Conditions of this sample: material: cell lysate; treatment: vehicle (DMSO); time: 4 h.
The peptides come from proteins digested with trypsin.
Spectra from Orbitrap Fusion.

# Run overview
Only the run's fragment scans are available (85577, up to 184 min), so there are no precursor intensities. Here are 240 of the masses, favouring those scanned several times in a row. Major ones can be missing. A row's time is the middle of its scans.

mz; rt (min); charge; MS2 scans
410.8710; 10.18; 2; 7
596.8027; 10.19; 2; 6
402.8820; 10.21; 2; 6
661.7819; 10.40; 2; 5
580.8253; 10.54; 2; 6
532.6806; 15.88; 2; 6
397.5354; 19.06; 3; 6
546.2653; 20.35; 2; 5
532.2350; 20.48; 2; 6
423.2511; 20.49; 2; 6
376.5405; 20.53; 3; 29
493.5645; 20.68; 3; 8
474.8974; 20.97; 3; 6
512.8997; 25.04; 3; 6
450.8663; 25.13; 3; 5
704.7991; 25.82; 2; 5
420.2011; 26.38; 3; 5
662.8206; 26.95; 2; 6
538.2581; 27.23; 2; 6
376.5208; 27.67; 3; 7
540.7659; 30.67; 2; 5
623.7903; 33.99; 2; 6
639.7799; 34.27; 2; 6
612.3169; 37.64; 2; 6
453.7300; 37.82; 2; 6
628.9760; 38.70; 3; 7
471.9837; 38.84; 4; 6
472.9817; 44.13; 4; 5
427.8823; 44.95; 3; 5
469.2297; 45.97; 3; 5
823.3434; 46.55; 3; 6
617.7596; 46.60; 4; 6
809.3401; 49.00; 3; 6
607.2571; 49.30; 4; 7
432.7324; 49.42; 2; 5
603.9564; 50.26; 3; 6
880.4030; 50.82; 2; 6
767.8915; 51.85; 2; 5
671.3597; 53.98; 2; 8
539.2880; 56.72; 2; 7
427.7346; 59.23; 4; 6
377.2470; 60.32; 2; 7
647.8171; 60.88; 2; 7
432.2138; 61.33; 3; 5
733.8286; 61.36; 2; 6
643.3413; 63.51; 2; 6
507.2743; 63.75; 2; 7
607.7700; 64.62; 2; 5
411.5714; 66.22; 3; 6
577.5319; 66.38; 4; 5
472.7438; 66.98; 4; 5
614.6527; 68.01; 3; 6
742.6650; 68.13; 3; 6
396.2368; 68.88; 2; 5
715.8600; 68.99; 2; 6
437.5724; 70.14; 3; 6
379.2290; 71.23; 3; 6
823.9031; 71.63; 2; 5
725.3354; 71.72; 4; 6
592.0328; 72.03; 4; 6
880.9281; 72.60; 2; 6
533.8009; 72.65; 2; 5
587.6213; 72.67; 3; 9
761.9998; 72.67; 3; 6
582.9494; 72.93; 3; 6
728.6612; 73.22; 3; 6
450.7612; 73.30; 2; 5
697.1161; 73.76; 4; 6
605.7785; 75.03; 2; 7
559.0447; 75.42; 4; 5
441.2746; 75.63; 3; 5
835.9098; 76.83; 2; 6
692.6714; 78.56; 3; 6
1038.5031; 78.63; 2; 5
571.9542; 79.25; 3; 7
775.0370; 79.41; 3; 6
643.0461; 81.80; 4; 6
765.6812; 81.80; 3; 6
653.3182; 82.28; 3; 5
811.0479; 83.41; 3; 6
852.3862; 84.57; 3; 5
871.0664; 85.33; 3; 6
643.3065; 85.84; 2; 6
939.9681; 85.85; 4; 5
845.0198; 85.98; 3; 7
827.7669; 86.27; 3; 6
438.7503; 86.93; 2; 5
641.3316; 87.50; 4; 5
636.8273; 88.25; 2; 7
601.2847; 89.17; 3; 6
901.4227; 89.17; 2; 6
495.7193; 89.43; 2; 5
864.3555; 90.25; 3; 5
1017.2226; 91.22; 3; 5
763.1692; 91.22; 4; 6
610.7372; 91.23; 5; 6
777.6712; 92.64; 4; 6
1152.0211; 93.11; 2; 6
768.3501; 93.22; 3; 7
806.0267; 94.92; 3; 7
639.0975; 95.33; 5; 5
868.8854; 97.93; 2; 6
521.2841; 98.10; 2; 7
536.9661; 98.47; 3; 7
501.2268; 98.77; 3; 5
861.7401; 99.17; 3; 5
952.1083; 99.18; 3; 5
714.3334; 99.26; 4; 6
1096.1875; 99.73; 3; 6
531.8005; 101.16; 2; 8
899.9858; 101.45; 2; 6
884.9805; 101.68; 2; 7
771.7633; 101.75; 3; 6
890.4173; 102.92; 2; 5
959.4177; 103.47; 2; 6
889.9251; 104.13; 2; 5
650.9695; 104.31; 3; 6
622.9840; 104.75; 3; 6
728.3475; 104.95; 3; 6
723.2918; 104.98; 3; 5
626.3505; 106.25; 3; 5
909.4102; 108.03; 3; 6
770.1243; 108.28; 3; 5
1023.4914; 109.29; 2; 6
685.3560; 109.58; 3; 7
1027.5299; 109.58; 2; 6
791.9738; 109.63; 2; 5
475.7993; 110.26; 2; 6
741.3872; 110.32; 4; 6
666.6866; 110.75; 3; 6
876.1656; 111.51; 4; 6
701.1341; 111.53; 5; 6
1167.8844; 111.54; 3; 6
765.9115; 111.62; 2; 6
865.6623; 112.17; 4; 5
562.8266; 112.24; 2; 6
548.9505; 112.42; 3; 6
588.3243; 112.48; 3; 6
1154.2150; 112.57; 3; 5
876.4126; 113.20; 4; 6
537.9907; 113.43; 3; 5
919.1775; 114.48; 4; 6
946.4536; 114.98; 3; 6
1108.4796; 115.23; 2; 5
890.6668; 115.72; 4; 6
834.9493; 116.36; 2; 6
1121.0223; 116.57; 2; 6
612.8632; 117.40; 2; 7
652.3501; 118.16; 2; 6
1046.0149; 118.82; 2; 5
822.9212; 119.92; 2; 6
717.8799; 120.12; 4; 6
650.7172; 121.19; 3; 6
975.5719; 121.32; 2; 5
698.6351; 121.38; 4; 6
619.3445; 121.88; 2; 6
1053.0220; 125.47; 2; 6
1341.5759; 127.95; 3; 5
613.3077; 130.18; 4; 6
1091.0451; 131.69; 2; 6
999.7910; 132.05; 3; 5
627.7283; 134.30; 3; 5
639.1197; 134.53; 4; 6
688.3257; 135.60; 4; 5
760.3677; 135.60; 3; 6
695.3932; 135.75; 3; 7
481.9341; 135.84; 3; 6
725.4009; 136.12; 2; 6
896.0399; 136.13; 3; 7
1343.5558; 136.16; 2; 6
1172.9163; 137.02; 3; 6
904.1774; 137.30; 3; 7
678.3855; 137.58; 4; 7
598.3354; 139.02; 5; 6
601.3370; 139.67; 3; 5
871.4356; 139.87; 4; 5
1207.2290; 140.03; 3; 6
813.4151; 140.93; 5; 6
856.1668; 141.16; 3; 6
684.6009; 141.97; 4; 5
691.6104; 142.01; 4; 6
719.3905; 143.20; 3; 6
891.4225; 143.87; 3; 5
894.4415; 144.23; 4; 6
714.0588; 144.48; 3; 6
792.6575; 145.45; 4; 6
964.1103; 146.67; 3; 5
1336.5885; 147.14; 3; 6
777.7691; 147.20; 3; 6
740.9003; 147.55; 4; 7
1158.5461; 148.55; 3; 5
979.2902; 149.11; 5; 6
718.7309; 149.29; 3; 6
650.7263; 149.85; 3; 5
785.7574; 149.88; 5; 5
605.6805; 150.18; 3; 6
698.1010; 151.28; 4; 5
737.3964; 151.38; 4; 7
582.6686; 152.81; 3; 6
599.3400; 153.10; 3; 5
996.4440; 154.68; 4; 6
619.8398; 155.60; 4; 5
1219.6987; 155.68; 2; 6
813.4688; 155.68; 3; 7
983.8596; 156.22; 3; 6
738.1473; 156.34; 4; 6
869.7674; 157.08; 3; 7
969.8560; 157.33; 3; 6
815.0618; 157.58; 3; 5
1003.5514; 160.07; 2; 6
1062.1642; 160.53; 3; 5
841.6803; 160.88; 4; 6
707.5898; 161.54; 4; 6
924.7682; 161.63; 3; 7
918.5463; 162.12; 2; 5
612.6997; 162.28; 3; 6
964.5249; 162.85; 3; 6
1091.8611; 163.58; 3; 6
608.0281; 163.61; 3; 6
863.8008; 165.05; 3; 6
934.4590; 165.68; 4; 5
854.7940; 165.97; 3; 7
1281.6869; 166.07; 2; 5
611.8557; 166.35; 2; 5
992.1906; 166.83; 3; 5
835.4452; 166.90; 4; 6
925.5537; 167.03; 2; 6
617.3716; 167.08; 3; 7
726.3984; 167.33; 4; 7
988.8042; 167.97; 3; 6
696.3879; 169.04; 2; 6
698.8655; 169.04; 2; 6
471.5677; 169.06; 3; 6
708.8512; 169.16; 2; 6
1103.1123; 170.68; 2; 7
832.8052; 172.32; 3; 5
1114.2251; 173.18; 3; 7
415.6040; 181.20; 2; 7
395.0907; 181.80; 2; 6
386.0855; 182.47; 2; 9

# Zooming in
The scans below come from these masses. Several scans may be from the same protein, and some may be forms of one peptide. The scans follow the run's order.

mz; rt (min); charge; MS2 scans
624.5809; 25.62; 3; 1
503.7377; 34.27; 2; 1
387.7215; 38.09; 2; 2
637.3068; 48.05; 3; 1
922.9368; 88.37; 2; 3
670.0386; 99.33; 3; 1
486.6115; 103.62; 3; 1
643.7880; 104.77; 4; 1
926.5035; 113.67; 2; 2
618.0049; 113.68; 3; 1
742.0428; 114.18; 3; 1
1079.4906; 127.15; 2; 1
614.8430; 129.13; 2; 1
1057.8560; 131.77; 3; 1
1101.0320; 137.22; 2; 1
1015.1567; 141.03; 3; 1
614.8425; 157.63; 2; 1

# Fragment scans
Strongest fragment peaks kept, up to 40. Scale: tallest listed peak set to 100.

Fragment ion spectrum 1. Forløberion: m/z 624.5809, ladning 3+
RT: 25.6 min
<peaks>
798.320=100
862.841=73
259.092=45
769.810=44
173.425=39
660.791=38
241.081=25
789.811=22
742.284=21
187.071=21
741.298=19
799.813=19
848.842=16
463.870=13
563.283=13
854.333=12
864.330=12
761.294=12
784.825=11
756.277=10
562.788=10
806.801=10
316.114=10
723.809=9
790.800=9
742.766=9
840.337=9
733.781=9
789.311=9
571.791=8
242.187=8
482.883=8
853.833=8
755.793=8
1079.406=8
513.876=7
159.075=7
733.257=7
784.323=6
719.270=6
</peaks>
Matched peaks:
  242.19 b2
  660.79 b13^2+
  741.30 b14^2+
  769.81 b15^2+
  798.32 b16^2+
  862.84 b17^2+
  259.09 y2-H2O
  316.11 y3-H2O
  761.29 b15-NH3^2+
  789.31 b16-H2O^2+
  789.81 b16-NH3^2+
  853.83 b17-H2O^2+
  854.33 b17-NH3^2+
  159.08 internal-EG-CO
  187.07 internal-EG
Assignment: LKEGATHHGGC[+58.0055]GNC[+58.0055]GGEE, probability 90%
Protein: Ferredoxin--NADP+ reductase (ABID13_003524, A0A3E2VR15, Enterocloster citroniae)

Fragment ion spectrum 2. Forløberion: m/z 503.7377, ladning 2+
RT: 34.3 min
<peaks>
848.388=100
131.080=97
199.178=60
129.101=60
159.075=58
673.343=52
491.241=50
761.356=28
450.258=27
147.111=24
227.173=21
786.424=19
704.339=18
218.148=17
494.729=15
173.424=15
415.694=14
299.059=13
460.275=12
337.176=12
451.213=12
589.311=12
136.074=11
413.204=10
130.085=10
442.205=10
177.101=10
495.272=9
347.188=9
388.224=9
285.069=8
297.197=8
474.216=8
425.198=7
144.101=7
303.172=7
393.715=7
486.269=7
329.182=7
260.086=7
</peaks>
Matched peaks:
  147.11 y1
  218.15 y2
  347.19 y3
  460.28 y4
  589.31 y5
  704.34 y6
  761.36 y7
  848.39 y8
  159.08 b2
  129.10 y1-H2O
  130.09 y1-NH3
  329.18 y3-H2O
  415.69 y8-H2O^2+
  451.21 y9-H2O^2+
  131.08 a2
  494.73 p-H2O^2+
  260.09 internal-SGD
Assignment: SASGDELEAK, probability 99%
Protein: ABC transporter, ATP-binding protein (CLOSTASPAR_06796, C0DBY9, [Clostridium] asparagiforme)

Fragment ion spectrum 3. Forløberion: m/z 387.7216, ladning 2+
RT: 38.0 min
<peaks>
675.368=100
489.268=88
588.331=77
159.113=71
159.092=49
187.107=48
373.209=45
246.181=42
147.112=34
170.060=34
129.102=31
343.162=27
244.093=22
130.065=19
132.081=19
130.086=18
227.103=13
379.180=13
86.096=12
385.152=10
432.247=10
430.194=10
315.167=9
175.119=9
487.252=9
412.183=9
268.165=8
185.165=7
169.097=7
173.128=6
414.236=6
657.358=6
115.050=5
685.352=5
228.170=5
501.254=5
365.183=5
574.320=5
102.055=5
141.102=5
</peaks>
Matched peaks:
  147.11 y1
  246.18 y2
  432.25 y4
  489.27 y5
  588.33 y6
  675.37 y7
  187.11 b2
  129.10 y1-H2O
  130.09 y1-NH3
  228.17 y2-H2O
  414.24 y4-H2O
  657.36 y7-H2O
  169.10 b2-H2O
  268.17 b3-H2O
  159.11 a2
  115.05 internal-GG
  244.09 internal-GGE
  343.16 internal-VGGE
  102.06 imm. E
Assignment: VSVGGEVK, probability 99%
Protein: Ferredoxin--NADP+ reductase (ABID13_003524, A0A3E2VR15, Enterocloster citroniae)

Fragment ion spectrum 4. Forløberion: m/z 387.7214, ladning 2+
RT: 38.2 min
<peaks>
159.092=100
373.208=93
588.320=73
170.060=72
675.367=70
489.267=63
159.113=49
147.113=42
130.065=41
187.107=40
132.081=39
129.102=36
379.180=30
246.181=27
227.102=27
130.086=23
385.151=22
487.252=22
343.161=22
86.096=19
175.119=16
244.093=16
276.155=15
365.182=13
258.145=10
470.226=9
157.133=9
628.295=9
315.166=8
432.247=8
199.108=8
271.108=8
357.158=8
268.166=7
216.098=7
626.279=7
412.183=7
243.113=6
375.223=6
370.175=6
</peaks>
The same precursor as scan 3 and at about the same time. Shared peaks include that scan's b2, y1, y2, y4, y5 and y7.
Matched peaks:
  147.11 y1
  246.18 y2
  375.22 y3
  432.25 y4
  489.27 y5
  675.37 y7
  187.11 b2
  129.10 y1-H2O
  130.09 y1-NH3
  268.17 b3-H2O
  159.11 a2
  244.09 internal-GGE
  343.16 internal-VGGE
Assignment: VSVGGEVK, probability 99%
Protein: Ferredoxin--NADP+ reductase (ABID13_003524, A0A3E2VR15, Enterocloster citroniae)

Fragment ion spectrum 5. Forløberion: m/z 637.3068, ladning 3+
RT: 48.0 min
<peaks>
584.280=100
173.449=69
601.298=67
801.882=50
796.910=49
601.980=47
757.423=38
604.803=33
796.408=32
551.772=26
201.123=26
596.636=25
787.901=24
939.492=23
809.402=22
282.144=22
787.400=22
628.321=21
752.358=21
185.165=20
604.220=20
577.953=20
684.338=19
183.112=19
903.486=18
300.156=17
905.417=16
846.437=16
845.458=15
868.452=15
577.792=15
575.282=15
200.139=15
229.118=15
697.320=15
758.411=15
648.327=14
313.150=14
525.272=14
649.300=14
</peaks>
Matched peaks: no ion series assigned
Assignment: none found

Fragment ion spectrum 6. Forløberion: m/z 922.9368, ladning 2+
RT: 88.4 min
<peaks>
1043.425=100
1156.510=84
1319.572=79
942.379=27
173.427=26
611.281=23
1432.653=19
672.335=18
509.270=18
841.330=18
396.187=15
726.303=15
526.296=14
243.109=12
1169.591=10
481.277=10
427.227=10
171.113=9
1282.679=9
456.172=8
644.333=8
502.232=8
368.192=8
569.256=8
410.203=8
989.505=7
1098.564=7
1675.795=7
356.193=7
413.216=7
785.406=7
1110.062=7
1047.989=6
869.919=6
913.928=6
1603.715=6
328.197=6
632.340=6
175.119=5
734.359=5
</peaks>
Matched peaks:
  175.12 y1
  611.28 y5
  726.30 y6
  841.33 y7
  942.38 y8
  1043.43 y9
  1156.51 y10
  1319.57 y11
  1432.65 y12
  1603.72 y14
  171.11 b2
  413.22 b5
  526.30 b6
  396.19 b5-NH3
  509.27 b6-NH3
  672.34 b7-NH3
  913.93 p-H2O^2+
  243.11 internal-AGN
  356.19 internal-AGNL
Assignment: AVAGNLYITTDDGSYER, probability 99%
Protein: Ferredoxin--NADP+ reductase (ABID13_003524, A0A3E2VR15, Enterocloster citroniae)

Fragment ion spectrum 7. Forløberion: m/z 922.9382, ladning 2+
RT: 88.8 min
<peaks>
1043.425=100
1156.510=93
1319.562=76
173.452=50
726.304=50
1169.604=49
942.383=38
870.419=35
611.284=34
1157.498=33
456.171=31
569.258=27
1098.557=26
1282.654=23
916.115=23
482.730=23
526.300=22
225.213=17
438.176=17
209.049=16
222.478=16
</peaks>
The same precursor as scan 6 and at about the same time. The peaks in common include scan 6's b6, y5, y6, y8, y9, y10 and y11.
Matched peaks:
  611.28 y5
  726.30 y6
  942.38 y8
  1043.43 y9
  1156.51 y10
  1319.56 y11
  526.30 b6
Assignment: AVAGNLYITTDDGSYER, probability 90%
Protein: Ferredoxin--NADP+ reductase (ABID13_003524, A0A3E2VR15, Enterocloster citroniae)

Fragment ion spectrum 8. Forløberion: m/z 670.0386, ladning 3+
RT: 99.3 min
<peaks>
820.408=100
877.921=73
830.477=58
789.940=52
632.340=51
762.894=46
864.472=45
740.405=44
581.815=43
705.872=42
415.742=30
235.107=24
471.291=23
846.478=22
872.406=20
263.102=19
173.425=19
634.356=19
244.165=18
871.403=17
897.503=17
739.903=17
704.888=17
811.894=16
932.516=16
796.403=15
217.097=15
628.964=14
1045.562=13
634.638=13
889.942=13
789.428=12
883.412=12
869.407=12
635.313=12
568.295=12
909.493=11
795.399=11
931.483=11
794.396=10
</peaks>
Matched peaks:
  471.29 y4
  634.36 y5
  830.48 y7
  415.74 y7^2+
  1045.56 y10
  864.47 b8
Assignment: RYLFVAGGVGSAPVYPQVK, probability 90%
Protein: Ferredoxin--NADP+ reductase (ABID13_003524, A0A3E2VR15, Enterocloster citroniae)

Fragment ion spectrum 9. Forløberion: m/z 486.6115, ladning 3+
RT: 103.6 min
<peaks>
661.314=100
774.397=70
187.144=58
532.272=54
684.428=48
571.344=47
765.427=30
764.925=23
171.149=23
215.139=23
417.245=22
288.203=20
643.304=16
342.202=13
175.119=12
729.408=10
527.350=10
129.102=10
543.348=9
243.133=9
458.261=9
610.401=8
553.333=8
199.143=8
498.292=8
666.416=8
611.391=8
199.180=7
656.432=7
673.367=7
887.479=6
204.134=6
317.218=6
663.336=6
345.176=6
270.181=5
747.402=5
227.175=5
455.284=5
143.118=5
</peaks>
Matched peaks:
  175.12 y1
  288.20 y2
  417.25 y3
  532.27 y4
  661.31 y5
  774.40 y6
  887.48 y7
  345.18 b3
  458.26 b4
  571.34 b5
  684.43 b6
  643.30 y5-H2O
  553.33 b5-H2O
  666.42 b6-H2O
  543.35 a5
  656.43 a6
  729.41 p^2+
  199.18 internal-LL-CO
  215.14 internal-LE-CO
  227.18 internal-LL
  243.13 internal-LE
  342.20 internal-DLL
  455.28 internal-DLLI
Assignment: TKDLLILEDELR, probability 99%
Protein: Ferredoxin--NADP+ reductase (ABID13_003524, A0A3E2VR15, Enterocloster citroniae)

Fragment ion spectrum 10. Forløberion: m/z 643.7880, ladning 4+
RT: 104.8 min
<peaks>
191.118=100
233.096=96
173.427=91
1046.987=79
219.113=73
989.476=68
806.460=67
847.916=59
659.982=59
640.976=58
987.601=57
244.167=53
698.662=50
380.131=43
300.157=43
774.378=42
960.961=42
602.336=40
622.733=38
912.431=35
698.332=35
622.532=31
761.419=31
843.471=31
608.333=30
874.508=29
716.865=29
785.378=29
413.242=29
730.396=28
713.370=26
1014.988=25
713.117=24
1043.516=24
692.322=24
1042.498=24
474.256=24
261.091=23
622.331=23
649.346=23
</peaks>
Matched peaks:
  649.35 y5
  716.87 y12^2+
  774.38 y13^2+
  847.92 y14^2+
  912.43 y15^2+
  960.96 y16^2+
  640.98 y16^3+
  989.48 y17^2+
  659.98 y17^3+
  1046.99 y18^2+
  698.33 y18^3+
  219.11 b2
  380.13 b3
  1014.99 y18-CH4SO^2+
  191.12 a2
  233.10 internal-C[+58.0055]V-CO
  261.09 internal-C[+58.0055]V
  698.66 y18^3+ M+1
Assignment: FAC[+58.0055]VDGPEFDGHLVDFDQAM[+15.9949]KR with an M+1 precursor, probability 90%
Protein: Ferredoxin--NADP+ reductase (ABID13_003524, A0A3E2VR15, Enterocloster citroniae)

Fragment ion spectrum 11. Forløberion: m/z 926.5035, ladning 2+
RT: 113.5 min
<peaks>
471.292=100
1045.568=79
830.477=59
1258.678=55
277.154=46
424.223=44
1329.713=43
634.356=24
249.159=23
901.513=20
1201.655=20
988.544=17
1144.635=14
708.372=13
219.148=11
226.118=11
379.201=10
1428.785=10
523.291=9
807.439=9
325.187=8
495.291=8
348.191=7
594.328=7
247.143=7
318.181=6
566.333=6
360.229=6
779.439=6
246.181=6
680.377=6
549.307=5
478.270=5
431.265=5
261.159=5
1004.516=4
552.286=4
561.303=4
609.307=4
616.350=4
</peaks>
Compared with scan 8, this peptide measures about 156.10 Da lighter. The peaks in common include that scan's y4, y5, y7 and y10. Shifted by that mass: that scan's b8 to 708.37 (b7 here).
Matched peaks:
  246.18 y2
  471.29 y4
  634.36 y5
  830.48 y7
  901.51 y8
  988.54 y9
  1045.57 y10
  1144.64 y11
  1201.66 y12
  1258.68 y13
  1329.71 y14
  1428.79 y15
  277.15 b2
  424.22 b3
  523.29 b4
  594.33 b5
  708.37 b7
  807.44 b8
  1004.52 b11-H2O
  249.16 a2
  566.33 a5
  680.38 a7
  779.44 a8
  219.15 internal-FV-CO
  226.12 internal-PQ
  247.14 internal-FV
  261.16 internal-LF
  318.18 internal-FVA
  325.19 internal-PQV
  360.23 internal-LFV
  431.27 internal-LFVA
Assignment: YLFVAGGVGSAPVYPQVK, probability 99%
Protein: Ferredoxin--NADP+ reductase (ABID13_003524, A0A3E2VR15, Enterocloster citroniae)

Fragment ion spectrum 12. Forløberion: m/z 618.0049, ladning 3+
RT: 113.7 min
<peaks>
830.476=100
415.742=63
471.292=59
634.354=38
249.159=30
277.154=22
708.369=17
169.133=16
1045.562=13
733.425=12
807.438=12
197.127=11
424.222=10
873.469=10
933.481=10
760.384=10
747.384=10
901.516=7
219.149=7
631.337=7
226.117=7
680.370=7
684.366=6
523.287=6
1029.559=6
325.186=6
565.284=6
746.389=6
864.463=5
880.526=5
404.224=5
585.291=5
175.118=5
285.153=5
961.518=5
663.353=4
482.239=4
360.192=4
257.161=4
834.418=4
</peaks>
The same neutral mass as scan 11, at another charge and at about the same time. Shared peaks include that scan's b4, b7, b8, y4, y5, y7, y8 and y10.
Matched peaks:
  471.29 y4
  634.35 y5
  733.43 y6
  830.48 y7
  415.74 y7^2+
  901.52 y8
  1045.56 y10
  277.15 b2
  424.22 b3
  523.29 b4
  708.37 b7
  807.44 b8
  864.46 b9
  933.48 b10-H2O
  249.16 a2
  169.13 internal-PV-CO
  197.13 internal-PV
  226.12 internal-PQ
  285.15 internal-VAGG
  325.19 internal-PQV
  360.19 internal-PVY
  684.37 internal-PVYPQV
Assignment: YLFVAGGVGSAPVYPQVK, probability 99%
Protein: Ferredoxin--NADP+ reductase (ABID13_003524, A0A3E2VR15, Enterocloster citroniae)

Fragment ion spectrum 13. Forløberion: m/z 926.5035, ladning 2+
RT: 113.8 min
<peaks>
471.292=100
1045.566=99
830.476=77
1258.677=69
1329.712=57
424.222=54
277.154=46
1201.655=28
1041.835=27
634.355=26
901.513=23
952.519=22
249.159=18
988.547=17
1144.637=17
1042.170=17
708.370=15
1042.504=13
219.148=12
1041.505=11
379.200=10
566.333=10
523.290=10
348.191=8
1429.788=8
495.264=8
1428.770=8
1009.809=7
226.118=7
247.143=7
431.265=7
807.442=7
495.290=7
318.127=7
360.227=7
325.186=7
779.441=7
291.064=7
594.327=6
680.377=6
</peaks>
Same precursor as scan 11 and at about the same time. Shared peaks include that scan's y8, y9, y10, y11, y12, y13, y14 and y15.
Matched peaks:
  471.29 y4
  634.36 y5
  830.48 y7
  901.51 y8
  988.55 y9
  1045.57 y10
  1144.64 y11
  1201.66 y12
  1258.68 y13
  1329.71 y14
  1428.77 y15
  277.15 b2
  424.22 b3
  523.29 b4
  594.33 b5
  708.37 b7
  807.44 b8
  249.16 a2
  566.33 a5
  680.38 a7
  779.44 a8
  219.15 internal-FV-CO
  226.12 internal-PQ
  247.14 internal-FV
  325.19 internal-PQV
  360.23 internal-LFV
  431.27 internal-LFVA
Assignment: YLFVAGGVGSAPVYPQVK, probability 99%
Protein: Ferredoxin--NADP+ reductase (ABID13_003524, A0A3E2VR15, Enterocloster citroniae)

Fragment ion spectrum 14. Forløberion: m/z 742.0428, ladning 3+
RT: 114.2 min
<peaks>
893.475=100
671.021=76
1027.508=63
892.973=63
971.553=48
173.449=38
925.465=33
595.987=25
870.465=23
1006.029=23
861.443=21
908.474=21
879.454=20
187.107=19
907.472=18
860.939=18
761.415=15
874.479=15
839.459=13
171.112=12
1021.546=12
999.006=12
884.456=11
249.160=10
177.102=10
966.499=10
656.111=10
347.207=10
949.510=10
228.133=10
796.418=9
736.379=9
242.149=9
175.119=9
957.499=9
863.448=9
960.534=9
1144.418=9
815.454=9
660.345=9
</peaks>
Matched peaks:
  761.42 y8
  971.55 y10
  796.42 y15^2+
  860.94 y16^2+
  925.47 y17^2+
  999.01 y18^2+
  1027.51 y19^2+
  171.11 b2
  228.13 b3
  736.38 p-NH3^3+
  861.44 y16^2+ M+1
Assignment: GLGFEEDEFTKPITALSGGQK, probability 90%
Protein: ABC transporter, ATP-binding protein (CLOSTASPAR_06796, C0DBY9, [Clostridium] asparagiforme)

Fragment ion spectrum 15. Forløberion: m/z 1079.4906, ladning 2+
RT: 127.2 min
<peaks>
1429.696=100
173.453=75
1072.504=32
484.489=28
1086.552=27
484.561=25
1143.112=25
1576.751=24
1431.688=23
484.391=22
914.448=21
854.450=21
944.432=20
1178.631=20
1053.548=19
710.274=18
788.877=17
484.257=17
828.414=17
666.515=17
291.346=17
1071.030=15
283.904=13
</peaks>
Matched peaks: no ion series assigned
Assignment: none found

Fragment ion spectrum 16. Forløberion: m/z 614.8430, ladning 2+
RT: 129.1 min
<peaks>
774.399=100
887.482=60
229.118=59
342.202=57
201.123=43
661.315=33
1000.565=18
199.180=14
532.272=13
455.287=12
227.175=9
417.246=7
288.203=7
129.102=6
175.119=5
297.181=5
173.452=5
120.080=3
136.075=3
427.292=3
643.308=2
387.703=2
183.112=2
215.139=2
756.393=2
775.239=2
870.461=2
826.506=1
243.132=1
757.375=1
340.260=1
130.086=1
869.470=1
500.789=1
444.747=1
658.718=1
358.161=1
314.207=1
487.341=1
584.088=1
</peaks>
Relative to scan 9, this peptide measures about 229.14 Da lighter. Shared peaks include that scan's y1, y2, y3, y4, y5, y6 and y7. Shifted by that mass: that scan's b4 to 229.12 (b2 here), b5 to 342.20 (b3 here), b6 to 455.29 (b4 here).
Matched peaks:
  175.12 y1
  288.20 y2
  417.25 y3
  532.27 y4
  661.32 y5
  774.40 y6
  387.70 y6^2+
  887.48 y7
  1000.57 y8
  500.79 y8^2+
  229.12 b2
  342.20 b3
  455.29 b4
  643.31 y5-H2O
  756.39 y6-H2O
  757.38 y6-NH3
  869.47 y7-H2O
  870.46 y7-NH3
  201.12 a2
  314.21 a3
  427.29 a4
  199.18 internal-LL-CO
  215.14 internal-LE-CO
  227.18 internal-LL
  243.13 internal-LE
  340.26 internal-LLI
  358.16 internal-LED
Assignment: DLLILEDELR, probability 99%
Protein: Ferredoxin--NADP+ reductase (ABID13_003524, A0A3E2VR15, Enterocloster citroniae)

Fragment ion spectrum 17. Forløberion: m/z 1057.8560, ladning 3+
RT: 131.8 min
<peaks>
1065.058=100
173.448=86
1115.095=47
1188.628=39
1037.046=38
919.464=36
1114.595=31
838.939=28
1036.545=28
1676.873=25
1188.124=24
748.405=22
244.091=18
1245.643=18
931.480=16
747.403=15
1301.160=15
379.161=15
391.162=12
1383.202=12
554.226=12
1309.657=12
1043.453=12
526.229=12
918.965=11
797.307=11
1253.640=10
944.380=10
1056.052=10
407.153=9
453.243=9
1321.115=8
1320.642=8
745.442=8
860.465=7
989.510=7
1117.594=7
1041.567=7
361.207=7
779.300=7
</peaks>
Matched peaks:
  745.44 y6
  860.47 y7
  989.51 y8
  1117.59 y9
  1676.87 y14
  838.94 y14^2+
  931.48 y16^2+
  1036.55 y18^2+
  1065.06 y19^2+
  1114.60 y20^2+
  1188.12 y21^2+
  1245.64 y22^2+
  1309.66 y23^2+
  1383.20 y24^2+
  244.09 b3
  407.15 b4
  554.23 b5
  797.31 b7
  944.38 b8
  1043.45 b9
  1056.05 y19-H2O^2+
  1301.16 y23-NH3^2+
  779.30 b7-H2O
  379.16 a4
  526.23 a5
  391.16 internal-FQD
  1037.05 y18^2+ M+1
  1115.10 y20^2+ M+1
  1188.63 y21^2+ M+1
Assignment: AGDYFQDFVGPLGQPSEFVKEDLEEVKK, probability 99%
Protein: Ferredoxin--NADP+ reductase (ABID13_003524, A0A3E2VR15, Enterocloster citroniae)

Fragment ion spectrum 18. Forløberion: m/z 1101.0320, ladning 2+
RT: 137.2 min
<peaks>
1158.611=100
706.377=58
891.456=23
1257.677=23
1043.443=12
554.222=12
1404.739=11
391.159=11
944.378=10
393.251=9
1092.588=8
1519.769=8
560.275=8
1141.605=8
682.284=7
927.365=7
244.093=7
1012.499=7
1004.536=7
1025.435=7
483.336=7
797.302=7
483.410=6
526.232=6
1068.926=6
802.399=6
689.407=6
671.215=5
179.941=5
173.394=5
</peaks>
Compared with scan 17, this peptide measures about 970.50 Da lighter. The peaks in common include that scan's b3, b5, b7, b8 and b9. Shifted by that mass: that scan's y14 to 706.38 (y6 here).
Matched peaks:
  393.25 y3
  706.38 y6
  891.46 y8
  1004.54 y9
  1158.61 y11
  1257.68 y12
  1404.74 y13
  1519.77 y14
  244.09 b3
  554.22 b5
  682.28 b6
  797.30 b7
  944.38 b8
  1043.44 b9
  1141.61 y11-NH3
  927.37 b8-NH3
  1025.44 b9-H2O
  391.16 internal-FQD
Assignment: AGDYFQDFVGPLGQPSEFVK, probability 99%
Protein: Ferredoxin--NADP+ reductase (ABID13_003524, A0A3E2VR15, Enterocloster citroniae)

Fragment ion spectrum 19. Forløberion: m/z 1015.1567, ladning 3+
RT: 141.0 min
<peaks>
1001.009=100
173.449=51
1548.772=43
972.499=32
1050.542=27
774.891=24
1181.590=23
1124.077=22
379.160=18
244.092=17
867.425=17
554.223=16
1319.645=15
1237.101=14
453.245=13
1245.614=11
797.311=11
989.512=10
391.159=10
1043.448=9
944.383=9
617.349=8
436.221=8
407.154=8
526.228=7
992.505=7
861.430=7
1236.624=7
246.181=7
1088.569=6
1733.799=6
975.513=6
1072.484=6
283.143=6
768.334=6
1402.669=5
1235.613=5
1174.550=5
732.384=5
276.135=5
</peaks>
Against scan 17, the neutral mass is about 128.10 Da lighter. Recurring here: scan 17's b3, b4, b5, b7, b8 and b9. Shifted by that mass, divided by the ion's charge: that scan's y6 to 617.35 (y5 here), y9 to 989.51 (y8 here), y14 to 1548.77 (y13 here), y14^2+ to 774.89 (y13^2+ here), y16^2+ to 867.43 (y15^2+ here).
Matched peaks:
  246.18 y2
  617.35 y5
  989.51 y8
  1088.57 y9
  1548.77 y13
  774.89 y13^2+
  867.43 y15^2+
  972.50 y17^2+
  1001.01 y18^2+
  1050.54 y19^2+
  1124.08 y20^2+
  1181.59 y21^2+
  1245.61 y22^2+
  244.09 b3
  407.15 b4
  554.22 b5
  797.31 b7
  944.38 b8
  1043.45 b9
  992.51 y18-NH3^2+
  1236.62 y22-H2O^2+
  1237.10 y22-NH3^2+
  379.16 a4
  526.23 a5
  276.14 internal-FQ
  391.16 internal-FQD
Assignment: AGDYFQDFVGPLGQPSEFVKEDLEEVK, probability 99%
Protein: Ferredoxin--NADP+ reductase (ABID13_003524, A0A3E2VR15, Enterocloster citroniae)

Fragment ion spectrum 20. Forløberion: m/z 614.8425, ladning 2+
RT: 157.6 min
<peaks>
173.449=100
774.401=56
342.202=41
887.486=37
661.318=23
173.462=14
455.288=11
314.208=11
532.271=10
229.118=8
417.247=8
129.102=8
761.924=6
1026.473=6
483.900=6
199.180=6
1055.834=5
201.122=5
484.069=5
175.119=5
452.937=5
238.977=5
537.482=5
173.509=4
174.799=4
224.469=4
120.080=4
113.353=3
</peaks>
Same precursor as scan 16, but 28 min later. Recurring here: that scan's b3, b4, y1, y3, y4, y5, y6 and y7.
Matched peaks:
  175.12 y1
  417.25 y3
  532.27 y4
  661.32 y5
  774.40 y6
  887.49 y7
  229.12 b2
  342.20 b3
  455.29 b4
  201.12 a2
  314.21 a3
Assignment: DLLILEDELR, probability 99%
Protein: Ferredoxin--NADP+ reductase (ABID13_003524, A0A3E2VR15, Enterocloster citroniae)

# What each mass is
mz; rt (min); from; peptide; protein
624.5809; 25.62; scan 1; LKEGATHHGGC[+58.0055]GNC[+58.0055]GGEE; Ferredoxin--NADP+ reductase (A0A3E2VR15)
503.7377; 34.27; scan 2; SASGDELEAK; ABC transporter, ATP-binding protein (C0DBY9)
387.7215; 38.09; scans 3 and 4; VSVGGEVK; Ferredoxin--NADP+ reductase (A0A3E2VR15)
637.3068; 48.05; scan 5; not assigned; -
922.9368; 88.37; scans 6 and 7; AVAGNLYITTDDGSYER; Ferredoxin--NADP+ reductase (A0A3E2VR15)
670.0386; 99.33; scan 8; RYLFVAGGVGSAPVYPQVK; Ferredoxin--NADP+ reductase (A0A3E2VR15)
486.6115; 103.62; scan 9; TKDLLILEDELR; Ferredoxin--NADP+ reductase (A0A3E2VR15)
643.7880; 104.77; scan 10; FAC[+58.0055]VDGPEFDGHLVDFDQAM[+15.9949]KR with an M+1 precursor; Ferredoxin--NADP+ reductase (A0A3E2VR15)
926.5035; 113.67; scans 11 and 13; YLFVAGGVGSAPVYPQVK; Ferredoxin--NADP+ reductase (A0A3E2VR15)
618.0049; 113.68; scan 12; YLFVAGGVGSAPVYPQVK; Ferredoxin--NADP+ reductase (A0A3E2VR15)
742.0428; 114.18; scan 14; GLGFEEDEFTKPITALSGGQK; ABC transporter, ATP-binding protein (C0DBY9)
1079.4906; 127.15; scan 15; not assigned; -
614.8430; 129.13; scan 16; DLLILEDELR; Ferredoxin--NADP+ reductase (A0A3E2VR15)
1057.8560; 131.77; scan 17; AGDYFQDFVGPLGQPSEFVKEDLEEVKK; Ferredoxin--NADP+ reductase (A0A3E2VR15)
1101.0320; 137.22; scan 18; AGDYFQDFVGPLGQPSEFVK; Ferredoxin--NADP+ reductase (A0A3E2VR15)
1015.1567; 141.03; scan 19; AGDYFQDFVGPLGQPSEFVKEDLEEVK; Ferredoxin--NADP+ reductase (A0A3E2VR15)
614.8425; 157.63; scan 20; DLLILEDELR; Ferredoxin--NADP+ reductase (A0A3E2VR15)

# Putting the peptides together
- Scans 1, 3, 4, 6, 7, 8, 9, 10, 11, 12, 13, 16, 17, 18, 19 and 20: 11 peptides of Ferredoxin--NADP+ reductase (ABID13_003524, A0A3E2VR15, Enterocloster citroniae). These scans cover residues 78-105, 107-125, 142-170, 235-264 and 279-296 of its 296 residues.
- Scans 2 and 14: 2 peptides of ABC transporter, ATP-binding protein (CLOSTASPAR_06796, C0DBY9, [Clostridium] asparagiforme). These scans cover residues 36-45 and 74-94 of its 242 residues.